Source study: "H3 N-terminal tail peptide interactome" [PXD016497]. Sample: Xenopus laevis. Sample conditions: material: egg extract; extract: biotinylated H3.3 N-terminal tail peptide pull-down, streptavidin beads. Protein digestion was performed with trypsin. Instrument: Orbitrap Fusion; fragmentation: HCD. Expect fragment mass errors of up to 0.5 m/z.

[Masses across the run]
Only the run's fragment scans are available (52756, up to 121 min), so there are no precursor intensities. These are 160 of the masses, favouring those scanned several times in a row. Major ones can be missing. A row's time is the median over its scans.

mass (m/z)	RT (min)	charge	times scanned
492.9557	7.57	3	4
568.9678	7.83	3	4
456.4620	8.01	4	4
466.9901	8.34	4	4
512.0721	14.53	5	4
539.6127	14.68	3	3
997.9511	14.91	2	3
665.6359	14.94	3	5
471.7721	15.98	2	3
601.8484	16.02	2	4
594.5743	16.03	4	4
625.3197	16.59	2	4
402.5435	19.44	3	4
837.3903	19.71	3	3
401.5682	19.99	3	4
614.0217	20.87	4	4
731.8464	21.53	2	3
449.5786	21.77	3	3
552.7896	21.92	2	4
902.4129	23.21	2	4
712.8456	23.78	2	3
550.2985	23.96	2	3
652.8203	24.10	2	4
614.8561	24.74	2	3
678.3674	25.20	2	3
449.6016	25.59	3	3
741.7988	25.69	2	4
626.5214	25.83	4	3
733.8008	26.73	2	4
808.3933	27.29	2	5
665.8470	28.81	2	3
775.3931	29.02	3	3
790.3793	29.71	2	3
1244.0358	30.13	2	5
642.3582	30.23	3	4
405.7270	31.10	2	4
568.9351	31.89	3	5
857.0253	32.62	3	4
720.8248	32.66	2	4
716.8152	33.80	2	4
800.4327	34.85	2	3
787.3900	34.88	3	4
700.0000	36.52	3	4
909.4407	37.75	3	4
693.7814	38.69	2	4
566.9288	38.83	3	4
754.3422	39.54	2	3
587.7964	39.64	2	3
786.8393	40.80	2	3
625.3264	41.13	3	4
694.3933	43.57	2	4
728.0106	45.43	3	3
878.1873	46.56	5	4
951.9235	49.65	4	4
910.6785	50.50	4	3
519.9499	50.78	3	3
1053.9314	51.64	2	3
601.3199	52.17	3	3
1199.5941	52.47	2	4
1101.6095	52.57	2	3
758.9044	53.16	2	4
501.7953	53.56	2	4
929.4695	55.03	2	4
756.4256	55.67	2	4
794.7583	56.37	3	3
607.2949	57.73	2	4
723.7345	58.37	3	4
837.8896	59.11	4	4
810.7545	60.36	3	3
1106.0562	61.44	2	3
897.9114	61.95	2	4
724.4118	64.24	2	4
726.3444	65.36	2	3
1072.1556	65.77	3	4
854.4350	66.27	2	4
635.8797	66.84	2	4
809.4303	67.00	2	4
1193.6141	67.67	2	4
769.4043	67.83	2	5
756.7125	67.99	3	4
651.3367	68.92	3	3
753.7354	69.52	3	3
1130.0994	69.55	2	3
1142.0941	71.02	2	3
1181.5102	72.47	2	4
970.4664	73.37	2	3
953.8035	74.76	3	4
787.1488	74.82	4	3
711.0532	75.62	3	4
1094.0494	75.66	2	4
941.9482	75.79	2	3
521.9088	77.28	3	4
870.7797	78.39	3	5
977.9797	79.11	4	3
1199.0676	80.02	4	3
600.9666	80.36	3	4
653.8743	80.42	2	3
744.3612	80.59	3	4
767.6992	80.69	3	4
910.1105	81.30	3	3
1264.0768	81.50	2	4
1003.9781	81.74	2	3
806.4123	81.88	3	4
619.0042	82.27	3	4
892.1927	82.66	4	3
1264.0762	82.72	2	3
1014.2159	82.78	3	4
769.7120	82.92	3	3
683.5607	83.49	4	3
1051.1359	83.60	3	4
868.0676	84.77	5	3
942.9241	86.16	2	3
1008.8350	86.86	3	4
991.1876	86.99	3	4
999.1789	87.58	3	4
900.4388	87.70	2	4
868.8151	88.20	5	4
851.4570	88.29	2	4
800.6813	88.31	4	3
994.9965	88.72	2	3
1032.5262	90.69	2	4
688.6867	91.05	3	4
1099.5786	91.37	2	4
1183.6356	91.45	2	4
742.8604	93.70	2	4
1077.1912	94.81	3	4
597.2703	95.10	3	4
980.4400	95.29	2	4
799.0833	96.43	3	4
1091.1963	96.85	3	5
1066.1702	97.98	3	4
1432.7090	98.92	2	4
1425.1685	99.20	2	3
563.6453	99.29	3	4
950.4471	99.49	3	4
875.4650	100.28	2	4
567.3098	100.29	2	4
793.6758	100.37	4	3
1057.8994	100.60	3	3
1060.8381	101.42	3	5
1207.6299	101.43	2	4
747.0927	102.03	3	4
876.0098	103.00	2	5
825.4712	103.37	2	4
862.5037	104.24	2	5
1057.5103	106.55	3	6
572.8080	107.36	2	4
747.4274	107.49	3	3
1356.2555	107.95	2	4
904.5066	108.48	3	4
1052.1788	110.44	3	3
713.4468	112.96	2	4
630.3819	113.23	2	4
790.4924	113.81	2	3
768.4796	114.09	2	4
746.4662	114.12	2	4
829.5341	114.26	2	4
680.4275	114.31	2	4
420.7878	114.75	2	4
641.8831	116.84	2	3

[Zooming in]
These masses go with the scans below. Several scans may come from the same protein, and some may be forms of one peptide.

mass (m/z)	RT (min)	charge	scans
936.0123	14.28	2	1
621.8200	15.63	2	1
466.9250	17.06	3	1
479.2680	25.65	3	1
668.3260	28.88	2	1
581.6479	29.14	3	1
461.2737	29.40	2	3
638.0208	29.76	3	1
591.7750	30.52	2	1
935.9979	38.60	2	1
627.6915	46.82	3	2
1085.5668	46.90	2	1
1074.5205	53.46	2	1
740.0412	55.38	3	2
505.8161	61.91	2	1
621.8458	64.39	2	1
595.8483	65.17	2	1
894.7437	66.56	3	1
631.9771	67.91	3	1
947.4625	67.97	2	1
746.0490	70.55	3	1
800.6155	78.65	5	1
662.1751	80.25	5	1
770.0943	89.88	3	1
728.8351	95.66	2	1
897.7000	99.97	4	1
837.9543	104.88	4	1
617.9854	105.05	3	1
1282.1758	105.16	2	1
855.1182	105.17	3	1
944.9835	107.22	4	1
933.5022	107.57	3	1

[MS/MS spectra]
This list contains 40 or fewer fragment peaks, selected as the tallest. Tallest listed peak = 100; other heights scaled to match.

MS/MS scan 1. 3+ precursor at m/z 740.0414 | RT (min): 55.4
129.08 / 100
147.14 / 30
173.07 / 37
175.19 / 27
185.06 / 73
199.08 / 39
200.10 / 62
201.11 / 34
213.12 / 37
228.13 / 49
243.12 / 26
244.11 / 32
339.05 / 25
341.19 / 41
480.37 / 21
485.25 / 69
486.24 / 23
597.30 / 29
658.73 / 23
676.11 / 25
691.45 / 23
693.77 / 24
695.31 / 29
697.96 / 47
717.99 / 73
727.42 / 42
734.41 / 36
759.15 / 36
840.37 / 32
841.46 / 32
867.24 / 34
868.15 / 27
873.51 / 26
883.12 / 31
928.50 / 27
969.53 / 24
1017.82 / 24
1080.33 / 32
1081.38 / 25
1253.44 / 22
Proposed sequence: LVNQMDADM(ox)GGTEILEPLKK (confidence 0.65); or LVNQM(ox)DADMGGTEILEPLKK (confidence 0.25)
Same sequence; the site is what is uncertain.
Protein: MGC83495 protein (vwa5a.2.L, Q6IND5)
Peaks accounted for (best match): 129.08 (y1-H2O); 185.06 (a2); 485.25 (y4); 727.42 (y6); 213.12 (b2); 734.41 (prec-H2O 3+); 759.15 (y14 2+); 867.24 (b16 2+); 840.37 (y7); 147.14 (y1); 597.30 (y5-NH3); 243.12 (y4 2+); 873.51 (y16-H2O 2+); 969.53 (y8); 486.24 (y4 iso1)

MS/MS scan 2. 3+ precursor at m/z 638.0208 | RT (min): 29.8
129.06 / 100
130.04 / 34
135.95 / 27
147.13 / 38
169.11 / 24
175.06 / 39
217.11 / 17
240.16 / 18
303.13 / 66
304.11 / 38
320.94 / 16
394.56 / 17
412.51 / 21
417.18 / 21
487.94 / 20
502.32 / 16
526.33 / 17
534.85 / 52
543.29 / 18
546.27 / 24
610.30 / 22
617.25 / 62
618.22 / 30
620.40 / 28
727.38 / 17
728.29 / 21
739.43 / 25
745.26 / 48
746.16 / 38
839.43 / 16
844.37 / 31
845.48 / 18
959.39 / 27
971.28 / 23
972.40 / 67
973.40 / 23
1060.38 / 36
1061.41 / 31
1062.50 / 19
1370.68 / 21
Proposed sequence: KTGQKPVLTDVQAELER (confidence 0.99)
Protein: Dynein light intermediate chain (dync1li1.S, Q9DDL0)
Peaks accounted for: 617.25 (y5); 534.85 (b10 2+); 745.26 (y6); 175.06 (y1); 304.11 (y2); 1060.38 (y9); 844.37 (y7); 1061.41 (y9 iso1); 618.22 (y5 iso1); 959.39 (y8); 739.43 (b7 or b14-H2O 2+); 546.27 (y4); 417.18 (y3); 728.29 (y6-NH3); 543.29 (b5); 845.48 (y7 iso1); 727.38 (y6-H2O); 320.94 (b6 2+)

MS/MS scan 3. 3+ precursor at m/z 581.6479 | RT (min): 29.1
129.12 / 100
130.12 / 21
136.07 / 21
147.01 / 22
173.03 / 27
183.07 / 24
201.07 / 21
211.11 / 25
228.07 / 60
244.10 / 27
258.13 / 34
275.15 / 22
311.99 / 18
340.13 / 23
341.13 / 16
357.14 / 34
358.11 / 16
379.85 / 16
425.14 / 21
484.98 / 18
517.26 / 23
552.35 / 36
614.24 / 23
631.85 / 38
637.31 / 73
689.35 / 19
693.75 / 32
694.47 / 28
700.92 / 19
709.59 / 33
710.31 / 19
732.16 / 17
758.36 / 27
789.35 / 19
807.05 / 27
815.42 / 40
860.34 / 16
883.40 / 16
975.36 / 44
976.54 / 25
Proposed sequence: LNELGLKDGAQSEIQK (confidence 0.80); or LNELGLKDAAQSDIQK (confidence 0.15)
Another sequence also explains some of the peaks.
Protein: Hsp90 co-chaperone Cdc37 (cdc37.S, Q8AVN8), if the peptide is right
Peaks accounted for (best match): 129.12 (y1-H2O); 637.31 (y12 2+); 228.07 (b2); 975.36 (y9); 815.42 (y15 2+); 552.35 (y10 2+); 357.14 (b3); 258.13 (y2-NH3); 693.75 (y13 2+); 758.36 (y14 2+); 211.11 (b2-NH3); 976.54 (y9 iso1); 517.26 (y4); 614.24 (b12 2+); 340.13 (b3-NH3); 275.15 (y2); 147.01 (y1); 883.40 (b8); 860.34 (y8)

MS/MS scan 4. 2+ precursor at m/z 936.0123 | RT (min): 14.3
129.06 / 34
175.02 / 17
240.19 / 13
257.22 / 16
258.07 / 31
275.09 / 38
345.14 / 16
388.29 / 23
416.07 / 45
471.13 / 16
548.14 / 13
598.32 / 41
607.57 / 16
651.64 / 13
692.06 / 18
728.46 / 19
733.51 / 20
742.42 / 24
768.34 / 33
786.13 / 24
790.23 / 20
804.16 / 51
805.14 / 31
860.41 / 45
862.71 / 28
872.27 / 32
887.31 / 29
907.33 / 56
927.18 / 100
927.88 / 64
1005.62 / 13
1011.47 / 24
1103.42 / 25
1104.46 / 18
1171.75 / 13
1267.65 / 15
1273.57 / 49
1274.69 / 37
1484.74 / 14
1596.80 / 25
Proposed sequence: KLNELGLKDGAQSEIQK (confidence 0.95)
Protein: Hsp90 co-chaperone Cdc37 (cdc37.S, Q8AVN8)
Peaks accounted for: 927.18 (prec-H2O 2+); 927.88 (prec-NH3 2+); 1273.57 (y12); 860.41 (y8); 598.32 (b5); 275.09 (y2); 1274.69 (y12 iso1); 129.06 (y1-H2O); 768.34 (b7); 872.27 (y16 2+); 258.07 (y2-NH3); 1596.80 (b15); 1103.42 (y10); 1011.47 (b9); 742.42 (b14 2+); 388.29 (y3); 733.51 (b14-H2O 2+); 1104.46 (y10 iso1); 257.22 (y2-H2O); 1267.65 (b12)

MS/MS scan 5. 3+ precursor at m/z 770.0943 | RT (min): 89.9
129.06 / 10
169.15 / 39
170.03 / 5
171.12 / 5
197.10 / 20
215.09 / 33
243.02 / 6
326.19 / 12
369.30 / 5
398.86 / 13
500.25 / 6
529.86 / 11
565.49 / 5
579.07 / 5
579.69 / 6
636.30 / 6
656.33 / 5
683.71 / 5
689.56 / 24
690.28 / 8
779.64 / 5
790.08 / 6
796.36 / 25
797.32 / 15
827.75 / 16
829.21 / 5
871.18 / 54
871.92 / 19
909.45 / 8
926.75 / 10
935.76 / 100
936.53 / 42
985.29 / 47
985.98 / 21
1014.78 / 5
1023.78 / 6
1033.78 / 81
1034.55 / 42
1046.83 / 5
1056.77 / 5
Proposed sequence: ELPVESDGAVRFVLPTVLNPR (confidence 0.90)
Protein: MGC83495 protein (vwa5a.2.L, Q6IND5)
Peaks accounted for: 935.76 (y17 2+); 1033.78 (y19 2+); 871.18 (y16 2+); 985.29 (y18 2+); 215.09 (a2); 796.36 (y7); 689.56 (y19 3+); 827.75 (y15 2+); 797.32 (y7 iso1); 398.86 (y7 2+); 926.75 (y17-H2O 2+ or y17-NH3 2+); 909.45 (y8); 243.02 (b2); 656.33 (y11 2+)

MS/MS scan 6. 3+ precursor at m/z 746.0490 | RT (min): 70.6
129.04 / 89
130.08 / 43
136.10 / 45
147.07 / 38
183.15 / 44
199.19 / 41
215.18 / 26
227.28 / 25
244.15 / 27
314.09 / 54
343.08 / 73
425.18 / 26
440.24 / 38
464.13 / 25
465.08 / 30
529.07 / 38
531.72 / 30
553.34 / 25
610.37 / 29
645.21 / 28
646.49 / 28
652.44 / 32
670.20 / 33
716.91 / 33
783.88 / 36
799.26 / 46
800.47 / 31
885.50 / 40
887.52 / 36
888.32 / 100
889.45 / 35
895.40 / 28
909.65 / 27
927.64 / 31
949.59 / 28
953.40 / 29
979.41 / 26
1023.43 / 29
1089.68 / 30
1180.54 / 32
Proposed sequence: EAREALEKEYEPLLTWMK (confidence 0.90)
Protein: Endoplasmin (XELAEV_18017384mg, A0A974DD77)
Peaks accounted for: 888.32 (y7); 129.04 (y1-H2O); 799.26 (b7); 136.10 (Imm-Y); 147.07 (y1); 529.07 (b9 2+); 783.88 (y12 2+); 889.45 (y7 iso1); 670.20 (b6); 1180.54 (y9); 927.64 (b8); 610.37 (b10 2+); 646.49 (y10-H2O 2+); 464.13 (y3)

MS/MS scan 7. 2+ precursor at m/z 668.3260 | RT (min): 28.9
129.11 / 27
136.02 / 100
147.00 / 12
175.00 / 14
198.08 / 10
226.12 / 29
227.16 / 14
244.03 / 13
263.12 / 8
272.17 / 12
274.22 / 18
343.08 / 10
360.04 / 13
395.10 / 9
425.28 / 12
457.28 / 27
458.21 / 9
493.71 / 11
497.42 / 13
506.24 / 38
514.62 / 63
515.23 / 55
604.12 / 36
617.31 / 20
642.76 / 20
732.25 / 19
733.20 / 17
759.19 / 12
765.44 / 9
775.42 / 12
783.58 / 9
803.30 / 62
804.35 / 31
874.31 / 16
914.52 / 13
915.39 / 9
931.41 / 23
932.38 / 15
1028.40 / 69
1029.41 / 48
Proposed sequence: SGYPQAQFNAPR (confidence 0.99)
Protein: Uncharacterized protein LOC100653491 (caprin1.L, B7ZQZ7)
Peaks accounted for: 136.02 (Imm-Y); 1028.40 (y9); 514.62 (y9 2+); 803.30 (y7); 1029.41 (y9 iso1); 604.12 (b6 or y5); 804.35 (y7 iso1); 457.28 (y4); 931.41 (y8); 732.25 (y6 or b7); 932.38 (y8 iso1); 175.00 (y1); 272.17 (y2); 343.08 (y3); 458.21 (y4 iso1)

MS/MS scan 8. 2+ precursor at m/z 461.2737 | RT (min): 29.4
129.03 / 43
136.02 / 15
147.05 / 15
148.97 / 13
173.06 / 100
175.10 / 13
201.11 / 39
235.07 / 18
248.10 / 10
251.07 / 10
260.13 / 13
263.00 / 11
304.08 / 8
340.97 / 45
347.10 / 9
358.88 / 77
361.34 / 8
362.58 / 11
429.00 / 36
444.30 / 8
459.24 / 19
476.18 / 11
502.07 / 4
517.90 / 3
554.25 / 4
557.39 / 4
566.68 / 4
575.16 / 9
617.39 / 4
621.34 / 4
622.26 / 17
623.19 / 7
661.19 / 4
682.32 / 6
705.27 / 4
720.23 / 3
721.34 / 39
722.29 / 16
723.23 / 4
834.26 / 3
Proposed sequence: SIVYAQLK (confidence 0.90)
Protein: MGC83495 protein (vwa5a.2.L, Q6IND5)
Peaks accounted for: 173.06 (a2); 129.03 (y1-H2O); 201.11 (b2); 721.34 (y6); 459.24 (y4); 622.26 (y5); 722.29 (y6 iso1); 136.02 (Imm-Y); 147.05 (y1); 260.13 (y2); 361.34 (y6 2+); 623.19 (y5 iso1)

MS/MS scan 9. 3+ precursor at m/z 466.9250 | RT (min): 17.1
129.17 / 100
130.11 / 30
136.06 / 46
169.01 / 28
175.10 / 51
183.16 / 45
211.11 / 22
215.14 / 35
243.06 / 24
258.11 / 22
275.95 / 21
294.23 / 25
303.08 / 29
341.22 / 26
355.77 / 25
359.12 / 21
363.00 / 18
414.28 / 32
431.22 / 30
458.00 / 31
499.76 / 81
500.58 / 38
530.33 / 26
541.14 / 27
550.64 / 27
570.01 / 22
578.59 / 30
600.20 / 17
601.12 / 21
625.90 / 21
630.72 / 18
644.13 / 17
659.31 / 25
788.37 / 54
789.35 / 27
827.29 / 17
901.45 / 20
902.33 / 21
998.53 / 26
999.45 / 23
Proposed sequence: IEGTPLEEVQKR (confidence 0.99)
Protein: NADH dehydrogenase [ubiquinone] 1 beta subcomplex subunit 3 (ndufb3.S, A0A1L8EPN2)
Peaks accounted for: 499.76 (y8 2+); 788.37 (y6); 175.10 (y1); 215.14 (a2); 431.22 (y3); 578.59 (y10 2+); 303.08 (y2); 550.64 (y9 2+); 789.35 (y6 iso1); 998.53 (y8); 530.33 (y4); 659.31 (y5); 243.06 (b2); 901.45 (y7)

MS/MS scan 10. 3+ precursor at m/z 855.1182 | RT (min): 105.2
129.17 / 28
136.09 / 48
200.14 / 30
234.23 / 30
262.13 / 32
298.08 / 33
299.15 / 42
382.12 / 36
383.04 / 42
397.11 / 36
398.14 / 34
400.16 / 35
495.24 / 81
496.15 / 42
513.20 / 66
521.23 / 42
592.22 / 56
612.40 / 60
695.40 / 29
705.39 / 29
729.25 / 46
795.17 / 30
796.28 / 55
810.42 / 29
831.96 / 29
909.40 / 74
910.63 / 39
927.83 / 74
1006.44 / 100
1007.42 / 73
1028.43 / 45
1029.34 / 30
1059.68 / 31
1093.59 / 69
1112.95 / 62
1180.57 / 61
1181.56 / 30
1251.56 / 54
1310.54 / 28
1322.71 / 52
Proposed sequence: QASLIPEAVFNAAASSPITTVNFSK (confidence 0.99)
Protein: Leucine-rich repeat-containing protein 40 (lrrc40, Q6GPJ5)
Peaks accounted for: 1006.44 (y9); 495.24 (y4); 909.40 (y8 or b9); 1007.42 (y9 iso1); 1093.59 (y10); 513.20 (b5); 1180.57 (y11); 612.40 (b12-H2O 2+); 592.22 (b6-H2O); 796.28 (y7); 1251.56 (y12); 1322.71 (y13); 382.12 (b4-H2O); 400.16 (b4); 200.14 (b2); 1181.56 (y11 iso1); 234.23 (y2); 695.40 (y6); 810.42 (b8)

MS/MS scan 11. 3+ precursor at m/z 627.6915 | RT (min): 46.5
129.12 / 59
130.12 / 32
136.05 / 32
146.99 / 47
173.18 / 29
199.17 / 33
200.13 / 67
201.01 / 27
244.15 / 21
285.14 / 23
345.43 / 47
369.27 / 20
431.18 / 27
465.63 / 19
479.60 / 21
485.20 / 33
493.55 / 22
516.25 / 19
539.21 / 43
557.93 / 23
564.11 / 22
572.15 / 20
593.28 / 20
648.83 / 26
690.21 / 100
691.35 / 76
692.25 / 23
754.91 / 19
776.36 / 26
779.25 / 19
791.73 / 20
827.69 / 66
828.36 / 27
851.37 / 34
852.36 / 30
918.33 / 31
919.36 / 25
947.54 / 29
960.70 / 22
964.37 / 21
Proposed sequence: NLPPSGTVPASGIPPHVIK (confidence 0.99)
Protein: Ras GTPase-activating protein-binding protein 2 isoform X1 (g3bp2.S, A0A8J0U0K7)
Peaks accounted for: 690.21 (y6); 200.13 (a2); 827.69 (y17 2+); 129.12 (y1-H2O); 146.99 (y1); 947.54 (y9); 593.28 (y5); 779.25 (y16 2+)

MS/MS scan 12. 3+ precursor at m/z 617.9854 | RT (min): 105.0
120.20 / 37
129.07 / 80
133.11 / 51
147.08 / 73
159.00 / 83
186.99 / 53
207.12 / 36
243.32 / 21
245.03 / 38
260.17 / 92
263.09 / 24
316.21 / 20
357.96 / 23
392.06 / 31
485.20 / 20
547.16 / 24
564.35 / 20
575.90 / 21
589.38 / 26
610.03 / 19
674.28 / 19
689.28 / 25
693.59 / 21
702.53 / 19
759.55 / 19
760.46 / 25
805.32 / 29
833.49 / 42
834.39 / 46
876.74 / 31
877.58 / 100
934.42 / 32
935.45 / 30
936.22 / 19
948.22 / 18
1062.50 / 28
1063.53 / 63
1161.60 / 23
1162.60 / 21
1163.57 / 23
Proposed sequence: VSFDELVKEMVEADIK (confidence 0.99)
Protein: GDP-mannose 4,6 dehydratase (gmds.S, Q6GPT8)
Peaks accounted for: 260.17 (y2); 159.00 (a2); 129.07 (y1-H2O); 147.08 (y1); 186.99 (b2); 833.49 (y14 2+); 120.20 (Imm-F); 934.42 (y8); 876.74 (y15 2+); 805.32 (y7); 1062.50 (y9); 1161.60 (y10); 1162.60 (y10 iso1); 693.59 (y12-H2O 2+); 316.21 (b3-H2O); 702.53 (y12 2+); 674.28 (y6)

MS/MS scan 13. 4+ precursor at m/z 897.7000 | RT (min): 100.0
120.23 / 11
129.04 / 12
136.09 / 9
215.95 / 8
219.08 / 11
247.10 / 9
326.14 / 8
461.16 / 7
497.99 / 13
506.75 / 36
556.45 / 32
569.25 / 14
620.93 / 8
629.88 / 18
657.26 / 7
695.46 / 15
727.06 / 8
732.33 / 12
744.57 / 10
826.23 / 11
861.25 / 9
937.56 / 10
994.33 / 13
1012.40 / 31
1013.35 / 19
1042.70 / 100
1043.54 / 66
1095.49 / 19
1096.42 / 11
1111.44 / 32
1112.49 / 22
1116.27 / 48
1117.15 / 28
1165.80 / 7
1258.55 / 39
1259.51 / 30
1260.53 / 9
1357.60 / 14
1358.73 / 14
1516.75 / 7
Proposed sequence: NTEEKPIEAVFVFPLDQDSAVYSFEATVEGKK (confidence 0.90)
Protein: MGC83495 protein (vwa5a.2.L, Q6IND5)
Peaks accounted for: 1042.70 (y19 2+); 1116.27 (y20 2+ or b20 2+); 1258.55 (y11 or b11); 506.75 (b9 2+); 1111.44 (b10); 556.45 (b10 2+); 1012.40 (b9); 1112.49 (b10 iso1); 1095.49 (y10); 1013.35 (b9 iso1); 629.88 (b11 2+ or y11 2+); 695.46 (y19 3+); 1357.60 (y12 or b12); 994.33 (b9-H2O or y18 2+); 129.04 (y1-H2O); 732.33 (y7); 1096.42 (y10 iso1); 937.56 (y17 2+); 744.57 (y20 3+); 861.25 (y8); 136.09 (Imm-Y); 215.95 (b2); 461.16 (y4)

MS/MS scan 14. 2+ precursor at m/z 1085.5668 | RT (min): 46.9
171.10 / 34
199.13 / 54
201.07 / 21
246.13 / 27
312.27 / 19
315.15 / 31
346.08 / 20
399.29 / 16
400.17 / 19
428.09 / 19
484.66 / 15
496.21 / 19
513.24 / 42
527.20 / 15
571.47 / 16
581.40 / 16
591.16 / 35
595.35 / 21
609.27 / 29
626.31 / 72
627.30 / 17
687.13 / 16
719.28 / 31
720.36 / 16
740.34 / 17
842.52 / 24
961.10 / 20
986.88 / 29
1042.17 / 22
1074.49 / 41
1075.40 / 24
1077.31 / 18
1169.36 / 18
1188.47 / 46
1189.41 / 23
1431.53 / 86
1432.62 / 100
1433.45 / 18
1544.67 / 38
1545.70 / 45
Proposed sequence: VVISNLIGGENPEEKSEEVK (confidence 0.99)
Protein: MGC83495 protein (vwa5a.2.L, Q6IND5)
Peaks accounted for: 1431.53 (y13); 626.31 (b6); 199.13 (b2); 1188.47 (y10); 1545.70 (y14 iso1); 513.24 (b5); 1074.49 (y9); 1544.67 (y14); 591.16 (y5); 171.10 (a2); 719.28 (y6); 609.27 (b6-NH3); 986.88 (y18 2+); 246.13 (y2); 1075.40 (y9 iso1); 1189.41 (y10 iso1); 496.21 (b5-NH3); 312.27 (b3); 1077.31 (prec-NH3 2+); 627.30 (b6 iso1); 399.29 (b4); 720.36 (y6 iso1)

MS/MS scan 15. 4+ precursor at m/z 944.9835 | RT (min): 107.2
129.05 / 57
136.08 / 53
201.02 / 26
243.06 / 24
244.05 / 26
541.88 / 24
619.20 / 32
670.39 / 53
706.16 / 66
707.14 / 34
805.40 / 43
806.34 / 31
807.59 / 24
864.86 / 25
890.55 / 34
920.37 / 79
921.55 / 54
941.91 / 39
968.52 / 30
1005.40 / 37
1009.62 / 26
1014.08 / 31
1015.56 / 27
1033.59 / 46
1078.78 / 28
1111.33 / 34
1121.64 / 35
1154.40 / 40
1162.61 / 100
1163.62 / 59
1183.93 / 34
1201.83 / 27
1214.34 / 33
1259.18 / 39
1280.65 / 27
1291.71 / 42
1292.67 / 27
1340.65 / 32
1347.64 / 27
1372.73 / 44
Proposed sequence: SFLLQHNQLEELPDSIGHLSILEELDVSNNCLR selected as M+1 (confidence 0.85)
Protein: Leucine-rich repeat-containing protein 40 (lrrc40, Q6GPJ5)
Peaks accounted for: 1162.61 (y10 or y21 2+); 920.37 (y8); 706.16 (y6); 921.55 (y8 iso1); 670.39 (b11 2+); 1033.59 (y9); 805.40 (y7); 1291.71 (y11); 707.14 (y6 iso1); 619.20 (y5); 968.52 (b8); 1015.56 (y9-H2O); 1292.67 (y11 iso1)

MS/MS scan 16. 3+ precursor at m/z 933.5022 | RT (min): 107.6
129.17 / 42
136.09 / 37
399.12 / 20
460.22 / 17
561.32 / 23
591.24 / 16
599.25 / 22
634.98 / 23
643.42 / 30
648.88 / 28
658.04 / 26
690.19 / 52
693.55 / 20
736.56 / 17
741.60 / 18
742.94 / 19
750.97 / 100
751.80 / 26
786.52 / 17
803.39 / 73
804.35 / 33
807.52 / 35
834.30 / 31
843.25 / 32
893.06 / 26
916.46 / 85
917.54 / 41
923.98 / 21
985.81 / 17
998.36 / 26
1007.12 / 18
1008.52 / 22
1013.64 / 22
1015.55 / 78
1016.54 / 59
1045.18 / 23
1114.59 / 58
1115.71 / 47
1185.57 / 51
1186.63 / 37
Proposed sequence: RVKENEDDQTVADLAVVLLETATLR (confidence 0.99)
Protein: Endoplasmin (XELAEV_18017384mg, A0A974DD77)
Peaks accounted for: 750.97 (b13 2+); 916.46 (y8); 1015.55 (y9); 803.39 (y7); 1016.54 (y9 iso1); 1114.59 (y10); 690.19 (y6); 1185.57 (y11); 1115.71 (y10 iso1); 917.54 (y8 iso1); 1186.63 (y11 iso1); 807.52 (b14 2+); 804.35 (y7 iso1); 843.25 (y16 2+ or b15 2+); 648.88 (b11-H2O 2+); 998.36 (b18 2+); 658.04 (b11 2+); 561.32 (y5); 599.25 (a5 or b10-H2O 2+); 693.55 (b12 2+); 742.94 (y14 2+); 460.22 (y4)

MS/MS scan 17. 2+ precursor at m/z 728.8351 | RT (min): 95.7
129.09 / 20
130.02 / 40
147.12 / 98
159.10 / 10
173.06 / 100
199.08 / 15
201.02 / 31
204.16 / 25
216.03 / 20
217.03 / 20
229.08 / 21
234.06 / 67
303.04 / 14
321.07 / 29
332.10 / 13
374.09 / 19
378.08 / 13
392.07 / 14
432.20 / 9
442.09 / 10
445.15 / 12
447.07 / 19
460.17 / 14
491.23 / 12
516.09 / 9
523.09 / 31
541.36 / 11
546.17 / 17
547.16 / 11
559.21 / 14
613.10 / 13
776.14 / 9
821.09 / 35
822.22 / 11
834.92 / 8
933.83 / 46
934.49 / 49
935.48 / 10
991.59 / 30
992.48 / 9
Proposed sequence: IDFDSVSGIMASSQ (confidence 0.99)
Protein: Eukaryotic translation initiation factor 3 subunit K (eif3k, Q6GNI4)
Peaks accounted for: 147.12 (y1); 234.06 (y2); 934.49 (b9); 130.02 (y1-NH3); 821.09 (b8); 201.02 (a2); 523.09 (y5); 321.07 (y3); 229.08 (b2); 129.09 (y1-H2O); 217.03 (y2-NH3); 216.03 (y2-H2O); 374.09 (y4-H2O); 303.04 (y3-H2O); 392.07 (y4); 491.23 (b4); 822.22 (b8 iso1); 935.48 (b9 iso1)

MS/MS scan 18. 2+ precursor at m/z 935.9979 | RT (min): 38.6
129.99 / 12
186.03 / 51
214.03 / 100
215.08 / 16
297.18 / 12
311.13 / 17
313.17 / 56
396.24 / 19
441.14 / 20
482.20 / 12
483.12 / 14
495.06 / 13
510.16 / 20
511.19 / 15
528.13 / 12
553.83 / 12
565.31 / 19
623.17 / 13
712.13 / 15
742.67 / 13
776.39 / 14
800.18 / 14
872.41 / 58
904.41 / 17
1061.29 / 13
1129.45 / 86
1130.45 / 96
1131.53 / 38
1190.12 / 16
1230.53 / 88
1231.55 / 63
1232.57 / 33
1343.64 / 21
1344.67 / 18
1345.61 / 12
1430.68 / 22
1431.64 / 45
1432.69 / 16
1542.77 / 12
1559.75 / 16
Proposed sequence: NVVQSITPQQQTESIAK (confidence 0.99)
Protein: ATP synthase subunit b (atp5pb.L, Q640C8)
Peaks accounted for: 214.03 (b2); 1230.53 (y11); 1129.45 (y10); 1231.55 (y11 iso1); 313.17 (b3 or y3-H2O); 186.03 (a2); 1430.68 (y13); 1343.64 (y12); 510.16 (b5-H2O); 441.14 (b4); 565.31 (y10 2+); 1344.67 (y12 iso1); 904.41 (y8); 776.39 (y7); 623.17 (b6-H2O); 129.99 (y1-NH3); 528.13 (b5)

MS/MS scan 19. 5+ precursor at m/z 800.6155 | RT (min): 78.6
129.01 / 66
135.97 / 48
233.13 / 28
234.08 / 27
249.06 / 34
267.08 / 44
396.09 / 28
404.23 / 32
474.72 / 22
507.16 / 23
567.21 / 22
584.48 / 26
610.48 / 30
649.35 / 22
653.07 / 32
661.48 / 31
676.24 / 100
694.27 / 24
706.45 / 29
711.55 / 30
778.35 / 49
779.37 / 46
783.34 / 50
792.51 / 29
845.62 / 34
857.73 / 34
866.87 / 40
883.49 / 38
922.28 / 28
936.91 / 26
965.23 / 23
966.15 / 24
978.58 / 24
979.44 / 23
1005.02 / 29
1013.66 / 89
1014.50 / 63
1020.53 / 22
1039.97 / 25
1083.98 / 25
Proposed sequence: EHEESVTATVPRLPADKIPYSLDLTAHFQSVYGISK (confidence 0.90)
Protein: MGC83495 protein (vwa5a.2.L, Q6IND5)
Peaks accounted for: 676.24 (y18 3+); 1013.66 (y18 2+); 129.01 (y1-H2O); 783.34 (y14 2+); 135.97 (Imm-Y); 267.08 (b2); 866.87 (b16 2+); 883.49 (b8 or y16 2+); 249.06 (b2-H2O); 404.23 (y4); 396.09 (b3); 234.08 (y2); 694.27 (b6-NH3); 978.58 (b18-H2O 2+); 507.16 (b4-H2O); 965.23 (y17 2+); 649.35 (y6-NH3); 567.21 (y5)

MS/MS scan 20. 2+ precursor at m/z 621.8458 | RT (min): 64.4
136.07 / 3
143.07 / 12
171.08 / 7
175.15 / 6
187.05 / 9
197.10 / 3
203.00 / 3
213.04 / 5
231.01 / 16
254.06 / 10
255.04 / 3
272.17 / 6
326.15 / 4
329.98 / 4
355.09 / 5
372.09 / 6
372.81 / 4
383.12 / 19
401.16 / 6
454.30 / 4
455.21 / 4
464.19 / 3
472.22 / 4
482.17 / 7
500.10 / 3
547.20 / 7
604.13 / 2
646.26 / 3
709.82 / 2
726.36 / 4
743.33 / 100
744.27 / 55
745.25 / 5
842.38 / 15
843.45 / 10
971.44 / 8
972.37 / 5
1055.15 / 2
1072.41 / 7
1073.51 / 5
Proposed sequence: GLTEVPVSVWR (confidence 0.99)
Protein: Leucine-rich repeat-containing protein 40 (lrrc40, Q6GPJ5)
Peaks accounted for: 743.33 (y6); 744.27 (y6 iso1); 383.12 (b4-H2O); 842.38 (y7); 143.07 (a2); 843.45 (y7 iso1); 254.06 (b3-H2O); 971.44 (y8); 171.08 (b2); 482.17 (b5-H2O); 547.20 (y4); 1072.41 (y9); 272.17 (b3); 175.15 (y1); 372.09 (y6 2+); 401.16 (b4); 1073.51 (y9 iso1); 972.37 (y8 iso1); 726.36 (y6-NH3); 472.22 (a5); 646.26 (y5); 500.10 (b5)

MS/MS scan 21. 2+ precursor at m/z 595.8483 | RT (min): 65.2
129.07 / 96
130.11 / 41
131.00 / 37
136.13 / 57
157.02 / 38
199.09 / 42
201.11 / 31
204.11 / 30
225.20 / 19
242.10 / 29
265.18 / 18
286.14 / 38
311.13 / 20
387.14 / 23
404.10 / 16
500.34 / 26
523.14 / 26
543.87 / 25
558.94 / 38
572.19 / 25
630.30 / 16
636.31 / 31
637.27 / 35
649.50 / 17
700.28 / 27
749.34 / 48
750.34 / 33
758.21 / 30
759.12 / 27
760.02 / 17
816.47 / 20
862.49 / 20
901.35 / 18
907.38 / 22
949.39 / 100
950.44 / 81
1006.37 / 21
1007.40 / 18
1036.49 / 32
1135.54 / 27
Proposed sequence: LQSIILSFNR (confidence 0.99)
Protein: Leucine-rich repeat-containing protein 40 (lrrc40, Q6GPJ5)
Peaks accounted for: 949.39 (y8); 749.34 (y6); 157.02 (y1-H2O); 636.31 (y5); 242.10 (b2); 523.14 (y4); 862.49 (y7); 311.13 (b3-H2O); 225.20 (b2-NH3)

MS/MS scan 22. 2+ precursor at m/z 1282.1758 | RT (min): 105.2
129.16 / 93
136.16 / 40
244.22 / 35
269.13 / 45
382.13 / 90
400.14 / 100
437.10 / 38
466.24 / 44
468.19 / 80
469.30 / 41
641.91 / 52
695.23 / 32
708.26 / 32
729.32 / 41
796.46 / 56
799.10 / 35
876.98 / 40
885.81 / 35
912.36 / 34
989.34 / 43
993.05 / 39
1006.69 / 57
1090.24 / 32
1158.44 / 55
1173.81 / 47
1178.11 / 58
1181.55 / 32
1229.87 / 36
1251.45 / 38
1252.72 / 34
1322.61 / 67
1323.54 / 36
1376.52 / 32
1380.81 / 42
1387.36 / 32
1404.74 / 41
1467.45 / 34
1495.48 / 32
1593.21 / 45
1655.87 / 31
The same neutral mass as scan 10, at another charge and at about the same time. Recurring here: scan 10's b4, y6, y7, y9, y12 and y13.
Proposed sequence: QASLIPEAVFNAAASSPITTVNFSK (confidence 0.90)
Protein: Leucine-rich repeat-containing protein 40 (lrrc40, Q6GPJ5)
Peaks accounted for: 400.14 (b4); 129.16 (y1-H2O); 382.13 (b4-H2O); 1322.61 (y13); 1006.69 (y9); 796.46 (y7); 269.13 (b3-H2O); 1251.45 (y12); 1323.54 (y13 iso1); 695.23 (y6)

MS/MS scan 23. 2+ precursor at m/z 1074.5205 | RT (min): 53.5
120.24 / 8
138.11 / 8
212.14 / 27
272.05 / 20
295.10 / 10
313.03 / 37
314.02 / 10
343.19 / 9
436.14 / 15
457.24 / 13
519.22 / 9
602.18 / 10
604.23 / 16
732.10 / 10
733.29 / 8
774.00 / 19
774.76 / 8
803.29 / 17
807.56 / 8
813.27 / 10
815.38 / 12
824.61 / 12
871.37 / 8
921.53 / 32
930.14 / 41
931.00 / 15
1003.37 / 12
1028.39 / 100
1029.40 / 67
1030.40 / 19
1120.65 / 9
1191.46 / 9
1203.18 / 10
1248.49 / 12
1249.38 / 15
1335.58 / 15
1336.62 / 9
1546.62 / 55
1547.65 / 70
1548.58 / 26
Compared with scan 7, this peptide measures about 812.39 Da heavier. Recurring here: that scan's y3, y4, y7 and y9.
Proposed sequence: AAFPNTPNSGYPQAQFNAPR (confidence 0.99)
Protein: Uncharacterized protein LOC100653491 (caprin1.L, B7ZQZ7)
Peaks accounted for: 1028.39 (y9); 1029.40 (y9 iso1); 1546.62 (y14); 930.14 (y17 2+); 272.05 (y2 or b3-H2O); 774.00 (y14 2+); 803.29 (y7); 604.23 (y5); 1335.58 (y12); 457.24 (y4); 815.38 (y15-H2O 2+); 824.61 (y15 2+); 1003.37 (y18 2+); 1248.49 (y11); 602.18 (b6); 813.27 (b8); 1336.62 (y12 iso1); 1191.46 (y10); 343.19 (y3)

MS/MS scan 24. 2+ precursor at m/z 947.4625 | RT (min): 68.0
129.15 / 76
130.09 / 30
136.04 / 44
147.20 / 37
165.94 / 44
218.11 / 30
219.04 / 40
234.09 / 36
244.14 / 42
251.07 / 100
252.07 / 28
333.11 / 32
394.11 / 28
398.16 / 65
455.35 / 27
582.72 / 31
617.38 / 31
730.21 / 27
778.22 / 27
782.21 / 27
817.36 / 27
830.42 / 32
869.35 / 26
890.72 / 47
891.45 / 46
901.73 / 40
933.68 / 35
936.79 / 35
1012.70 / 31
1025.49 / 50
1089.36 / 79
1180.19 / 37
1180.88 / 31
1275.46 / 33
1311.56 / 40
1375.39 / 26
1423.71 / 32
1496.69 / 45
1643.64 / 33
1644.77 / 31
Proposed sequence: IHFGQMESFSLGNLDAK (confidence 0.99)
Protein: GDP-mannose 4,6 dehydratase (gmds.S, Q6GPT8)
Peaks accounted for: 251.07 (b2); 398.16 (b3); 890.72 (y16 2+); 1496.69 (y14); 1311.56 (y12); 147.20 (y1); 1643.64 (y15); 333.11 (y3); 617.38 (y6); 1644.77 (y15 iso1); 582.72 (b10 2+); 218.11 (y2); 455.35 (b4); 730.21 (y7); 817.36 (y8)

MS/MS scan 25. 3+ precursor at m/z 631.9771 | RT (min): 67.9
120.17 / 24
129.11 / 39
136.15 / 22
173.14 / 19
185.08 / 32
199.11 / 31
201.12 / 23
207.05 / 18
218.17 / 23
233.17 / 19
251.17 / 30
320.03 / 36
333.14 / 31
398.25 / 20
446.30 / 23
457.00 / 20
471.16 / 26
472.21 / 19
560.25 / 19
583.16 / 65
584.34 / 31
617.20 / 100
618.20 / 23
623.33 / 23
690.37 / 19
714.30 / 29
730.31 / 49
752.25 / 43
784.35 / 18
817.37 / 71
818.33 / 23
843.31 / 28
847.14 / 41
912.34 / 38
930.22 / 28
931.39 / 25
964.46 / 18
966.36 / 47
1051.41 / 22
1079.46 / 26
The same neutral mass as scan 24, at another charge and at about the same time. Recurring here: scan 24's b2, b3, y2, y3, y6, y7 and y8.
Proposed sequence: IHFGQMESFSLGNLDAK (confidence 0.99)
Protein: GDP-mannose 4,6 dehydratase (gmds.S, Q6GPT8)
Peaks accounted for: 617.20 (y6); 817.37 (y8); 583.16 (b5 or b10 2+); 730.31 (y7); 129.11 (y1-H2O); 333.14 (y3); 251.17 (b2); 714.30 (b6); 930.22 (b8); 843.31 (b7); 120.17 (Imm-F); 218.17 (y2); 446.30 (y4); 618.20 (y6 iso1); 201.12 (y2-NH3); 818.33 (y8 iso1); 1051.41 (y10); 398.25 (b3); 560.25 (y5); 233.17 (b2-H2O); 964.46 (y9)

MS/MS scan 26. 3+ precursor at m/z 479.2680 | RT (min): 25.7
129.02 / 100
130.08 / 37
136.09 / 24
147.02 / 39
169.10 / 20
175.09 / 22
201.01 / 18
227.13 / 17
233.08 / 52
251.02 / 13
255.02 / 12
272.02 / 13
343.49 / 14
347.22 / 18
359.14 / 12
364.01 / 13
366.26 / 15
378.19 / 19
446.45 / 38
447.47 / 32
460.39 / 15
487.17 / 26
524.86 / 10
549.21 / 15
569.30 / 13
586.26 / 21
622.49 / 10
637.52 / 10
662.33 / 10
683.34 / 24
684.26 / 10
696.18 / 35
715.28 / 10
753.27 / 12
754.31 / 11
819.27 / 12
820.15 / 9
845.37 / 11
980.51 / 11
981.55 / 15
Proposed sequence: IDVKPEAPVQSPR (confidence 0.99)
Protein: Ras GTPase-activating protein-binding protein 2 isoform X1 (g3bp2.S, A0A8J0U0K7)
Peaks accounted for: 487.17 (y4); 683.34 (y6); 175.09 (y1); 586.26 (y5); 378.19 (y7 2+); 201.01 (a2); 272.02 (y2); 569.30 (y5-NH3); 359.14 (y3); 753.27 (b7); 980.51 (y9); 684.26 (y6 iso1); 622.49 (b12-H2O 2+); 662.33 (y12 2+)

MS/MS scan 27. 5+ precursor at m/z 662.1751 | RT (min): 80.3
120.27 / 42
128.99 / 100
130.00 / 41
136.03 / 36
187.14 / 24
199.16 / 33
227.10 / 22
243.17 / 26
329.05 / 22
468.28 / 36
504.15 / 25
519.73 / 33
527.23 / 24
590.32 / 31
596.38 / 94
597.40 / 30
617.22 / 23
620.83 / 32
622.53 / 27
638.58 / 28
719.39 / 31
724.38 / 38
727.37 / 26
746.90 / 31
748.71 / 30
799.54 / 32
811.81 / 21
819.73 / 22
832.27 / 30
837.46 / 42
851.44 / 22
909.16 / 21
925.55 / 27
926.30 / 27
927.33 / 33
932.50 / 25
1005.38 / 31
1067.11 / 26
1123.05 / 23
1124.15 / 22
Proposed sequence: KIGILHENFQTLKLEDTFEDIIIKPPVR (confidence 0.45); or IGILHENFQTLKLEDTFEDIIIKPPVRK (confidence 0.15)
Another sequence also explains some of the peaks.
Peaks accounted for (best match): 596.38 (y5); 120.27 (Imm-F); 468.28 (y4); 597.40 (y5 iso1); 638.58 (y16 3+); 527.23 (b9 2+)

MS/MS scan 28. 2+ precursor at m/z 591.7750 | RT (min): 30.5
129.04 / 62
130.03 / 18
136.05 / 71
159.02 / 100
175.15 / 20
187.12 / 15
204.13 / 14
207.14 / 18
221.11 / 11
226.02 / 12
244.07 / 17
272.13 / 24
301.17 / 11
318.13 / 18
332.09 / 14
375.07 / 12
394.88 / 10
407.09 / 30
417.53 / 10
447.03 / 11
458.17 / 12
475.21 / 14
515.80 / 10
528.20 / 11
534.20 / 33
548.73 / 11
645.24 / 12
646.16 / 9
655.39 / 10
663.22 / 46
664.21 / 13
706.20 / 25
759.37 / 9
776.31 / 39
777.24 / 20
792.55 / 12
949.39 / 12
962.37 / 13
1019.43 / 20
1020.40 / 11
Proposed sequence: YGWIESENGK (confidence 0.99)
Protein: Eukaryotic translation initiation factor 3 subunit K (eif3k, Q6GNI4)
Peaks accounted for: 159.02 (Imm-W); 129.04 (y1-H2O); 663.22 (y6); 776.31 (y7); 534.20 (y5); 407.09 (b3); 777.24 (y7 iso1); 1019.43 (y9); 318.13 (y3); 187.12 (y2-NH3); 332.09 (y6 2+); 204.13 (y2); 962.37 (y8); 664.21 (y6 iso1); 645.24 (y6-H2O); 221.11 (b2); 1020.40 (y9 iso1); 301.17 (y3-NH3); 447.03 (y4)

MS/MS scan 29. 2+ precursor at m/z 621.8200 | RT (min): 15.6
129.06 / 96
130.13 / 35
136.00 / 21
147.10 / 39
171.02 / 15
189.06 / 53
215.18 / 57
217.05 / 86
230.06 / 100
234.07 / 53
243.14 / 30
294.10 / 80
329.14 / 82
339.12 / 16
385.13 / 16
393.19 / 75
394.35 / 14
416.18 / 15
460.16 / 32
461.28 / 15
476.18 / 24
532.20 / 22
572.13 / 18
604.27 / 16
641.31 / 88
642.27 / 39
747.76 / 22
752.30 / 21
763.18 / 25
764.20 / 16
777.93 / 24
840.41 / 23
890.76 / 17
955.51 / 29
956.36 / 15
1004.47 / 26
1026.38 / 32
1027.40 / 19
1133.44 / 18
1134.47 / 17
Proposed sequence: SEADAQPQLGVK (confidence 0.99)
Protein: DNA polymerase delta subunit 3 (XELAEV_18014108mg, A0A974DRV8)
Peaks accounted for: 129.06 (y1-H2O); 641.31 (y6); 217.05 (b2); 189.06 (a2); 147.10 (y1); 642.27 (y6 iso1); 1026.38 (y10); 955.51 (y9); 840.41 (y8); 752.30 (y7-NH3); 1027.40 (y10 iso1); 385.13 (b4-H2O); 416.18 (y4); 956.36 (y9 iso1)

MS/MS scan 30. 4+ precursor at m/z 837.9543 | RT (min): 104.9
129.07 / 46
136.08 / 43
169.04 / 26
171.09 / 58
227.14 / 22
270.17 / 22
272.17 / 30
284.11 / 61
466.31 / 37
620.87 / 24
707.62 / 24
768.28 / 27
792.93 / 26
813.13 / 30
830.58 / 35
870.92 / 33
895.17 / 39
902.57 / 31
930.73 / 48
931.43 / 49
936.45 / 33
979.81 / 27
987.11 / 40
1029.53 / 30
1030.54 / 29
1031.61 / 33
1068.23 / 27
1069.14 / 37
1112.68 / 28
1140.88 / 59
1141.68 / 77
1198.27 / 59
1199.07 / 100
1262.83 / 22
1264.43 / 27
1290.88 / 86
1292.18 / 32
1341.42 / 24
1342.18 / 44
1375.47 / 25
Proposed sequence: VALITGITGQDGSYLAEFLLEKGYEVHGIVR (confidence 0.90)
Protein: GDP-mannose 4,6 dehydratase (gmds.S, Q6GPT8)
Peaks accounted for: 1290.88 (y23 2+); 284.11 (b3); 1140.88 (y20 2+); 1198.27 (y21 2+); 171.09 (b2); 930.73 (y16 2+); 136.08 (Imm-Y); 987.11 (y17 2+); 895.17 (y15 2+); 830.58 (y14 2+); 936.45 (b10-H2O); 1029.53 (y9); 620.87 (y16 3+); 1341.42 (y24 2+)

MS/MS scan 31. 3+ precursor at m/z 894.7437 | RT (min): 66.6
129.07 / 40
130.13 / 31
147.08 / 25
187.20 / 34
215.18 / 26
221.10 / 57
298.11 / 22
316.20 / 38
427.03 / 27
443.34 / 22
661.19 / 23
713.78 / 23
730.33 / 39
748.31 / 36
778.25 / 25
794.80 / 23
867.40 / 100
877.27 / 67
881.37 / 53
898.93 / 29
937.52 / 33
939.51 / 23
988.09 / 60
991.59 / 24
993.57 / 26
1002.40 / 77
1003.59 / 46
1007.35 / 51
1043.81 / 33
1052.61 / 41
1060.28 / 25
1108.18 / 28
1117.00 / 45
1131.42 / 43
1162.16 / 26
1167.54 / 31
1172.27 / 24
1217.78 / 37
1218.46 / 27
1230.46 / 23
Proposed sequence: unknown

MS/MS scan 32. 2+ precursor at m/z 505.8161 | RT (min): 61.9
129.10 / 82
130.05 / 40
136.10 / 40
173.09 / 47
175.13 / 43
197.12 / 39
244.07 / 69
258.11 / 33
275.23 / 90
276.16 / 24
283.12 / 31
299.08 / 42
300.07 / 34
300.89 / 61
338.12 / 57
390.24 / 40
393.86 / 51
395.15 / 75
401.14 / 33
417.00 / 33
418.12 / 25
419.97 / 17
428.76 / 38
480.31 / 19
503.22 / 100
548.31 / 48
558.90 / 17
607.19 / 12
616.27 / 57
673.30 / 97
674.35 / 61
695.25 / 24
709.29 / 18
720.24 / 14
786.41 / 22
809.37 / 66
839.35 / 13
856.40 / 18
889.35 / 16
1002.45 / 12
Proposed sequence: (pyro)-QILGIIDKK (confidence 0.99)
Protein: Uncharacterized protein LOC100653491 (caprin1.L, B7ZQZ7)
Peaks accounted for: 503.22 (y4); 673.30 (y6); 275.23 (y2); 395.15 (b4); 338.12 (b3); 616.27 (y5); 393.86 (y7 2+); 390.24 (y3); 197.12 (a2); 786.41 (y7); 480.31 (a5)

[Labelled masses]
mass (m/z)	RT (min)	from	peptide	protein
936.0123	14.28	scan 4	KLNELGLKDGAQSEIQK	cdc37.S
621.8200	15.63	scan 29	SEADAQPQLGVK	DNA polymerase delta subunit 3 (A0A974DRV8)
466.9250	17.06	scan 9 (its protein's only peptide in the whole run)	IEGTPLEEVQKR	ndufb3.S (rests on one peptide)
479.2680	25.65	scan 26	IDVKPEAPVQSPR	g3bp2.S
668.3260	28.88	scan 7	SGYPQAQFNAPR	caprin1.L
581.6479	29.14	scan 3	LNELGLKDGAQSEIQK (uncertain)	cdc37.S, if the peptide is right
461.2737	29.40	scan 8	SIVYAQLK	vwa5a.2.L
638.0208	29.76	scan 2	KTGQKPVLTDVQAELER	dync1li1.S
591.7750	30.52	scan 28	YGWIESENGK	eif3k
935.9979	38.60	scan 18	NVVQSITPQQQTESIAK	atp5pb.L
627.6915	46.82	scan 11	NLPPSGTVPASGIPPHVIK	g3bp2.S
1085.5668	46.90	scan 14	VVISNLIGGENPEEKSEEVK	vwa5a.2.L
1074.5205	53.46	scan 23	AAFPNTPNSGYPQAQFNAPR	caprin1.L
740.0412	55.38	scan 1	LVNQMDADM(ox)GGTEILEPLKK (site uncertain)	vwa5a.2.L
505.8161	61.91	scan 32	(pyro)-QILGIIDKK	caprin1.L
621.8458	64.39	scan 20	GLTEVPVSVWR	lrrc40
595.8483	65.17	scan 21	LQSIILSFNR	lrrc40
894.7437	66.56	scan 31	not assigned	-
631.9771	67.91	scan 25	IHFGQMESFSLGNLDAK	gmds.S
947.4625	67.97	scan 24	IHFGQMESFSLGNLDAK	gmds.S
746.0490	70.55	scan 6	EAREALEKEYEPLLTWMK	Endoplasmin (A0A974DD77)
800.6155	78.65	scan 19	EHEESVTATVPRLPADKIPYSLDLTAHFQSVYGISK	vwa5a.2.L
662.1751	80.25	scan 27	KIGILHENFQTLKLEDTFEDIIIKPPVR (only a guess)	-
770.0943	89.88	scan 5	ELPVESDGAVRFVLPTVLNPR	vwa5a.2.L
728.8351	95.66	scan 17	IDFDSVSGIMASSQ	eif3k
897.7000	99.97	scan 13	NTEEKPIEAVFVFPLDQDSAVYSFEATVEGKK	vwa5a.2.L
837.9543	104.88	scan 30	VALITGITGQDGSYLAEFLLEKGYEVHGIVR	gmds.S
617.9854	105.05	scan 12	VSFDELVKEMVEADIK	gmds.S
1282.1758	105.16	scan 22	QASLIPEAVFNAAASSPITTVNFSK	lrrc40
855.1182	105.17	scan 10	QASLIPEAVFNAAASSPITTVNFSK	lrrc40
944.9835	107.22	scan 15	SFLLQHNQLEELPDSIGHLSILEELDVSNNCLR selected as M+1	lrrc40
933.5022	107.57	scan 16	RVKENEDDQTVADLAVVLLETATLR	Endoplasmin (A0A974DD77)

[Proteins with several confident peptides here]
- Scans 1, 5, 8, 13, 14 and 19: 6 peptides of MGC83495 protein (vwa5a.2.L, Q6IND5). These scans cover residues 42-73, 133-153, 158-193, 355-374, 496-503 and 550-569 of its 861 residues.
- Scans 6 and 16: 2 peptides of Endoplasmin (XELAEV_18017384mg, A0A974DD77). These scans cover residues 605-622 and 699-723 of its 843 residues.
- Scans 7, 23 and 32: 3 peptides of Uncharacterized protein LOC100653491 (caprin1.L, B7ZQZ7). These scans cover residues 30-38 and 609-628 of its 665 residues.
- Scans 10, 15, 20, 21 and 22: 4 peptides of Leucine-rich repeat-containing protein 40 (lrrc40, Q6GPJ5). These scans cover residues 47-57, 155-187, 413-437 and 500-509 of its 605 residues.
- Scans 11 and 26: 2 peptides of Ras GTPase-activating protein-binding protein 2 isoform X1 (g3bp2.S, A0A8J0U0K7). These scans cover residues 258-276 and 284-296 of its 488 residues.
- Scans 12, 24, 25 and 30: 3 peptides of GDP-mannose 4,6 dehydratase (gmds.S, Q6GPT8). These scans cover residues 22-52, 227-243 and 346-361 of its 369 residues.
- Scans 17 and 28: 2 peptides of Eukaryotic translation initiation factor 3 subunit K (eif3k, Q6GNI4). These scans cover residues 177-186 and 205-218 of its 218 residues.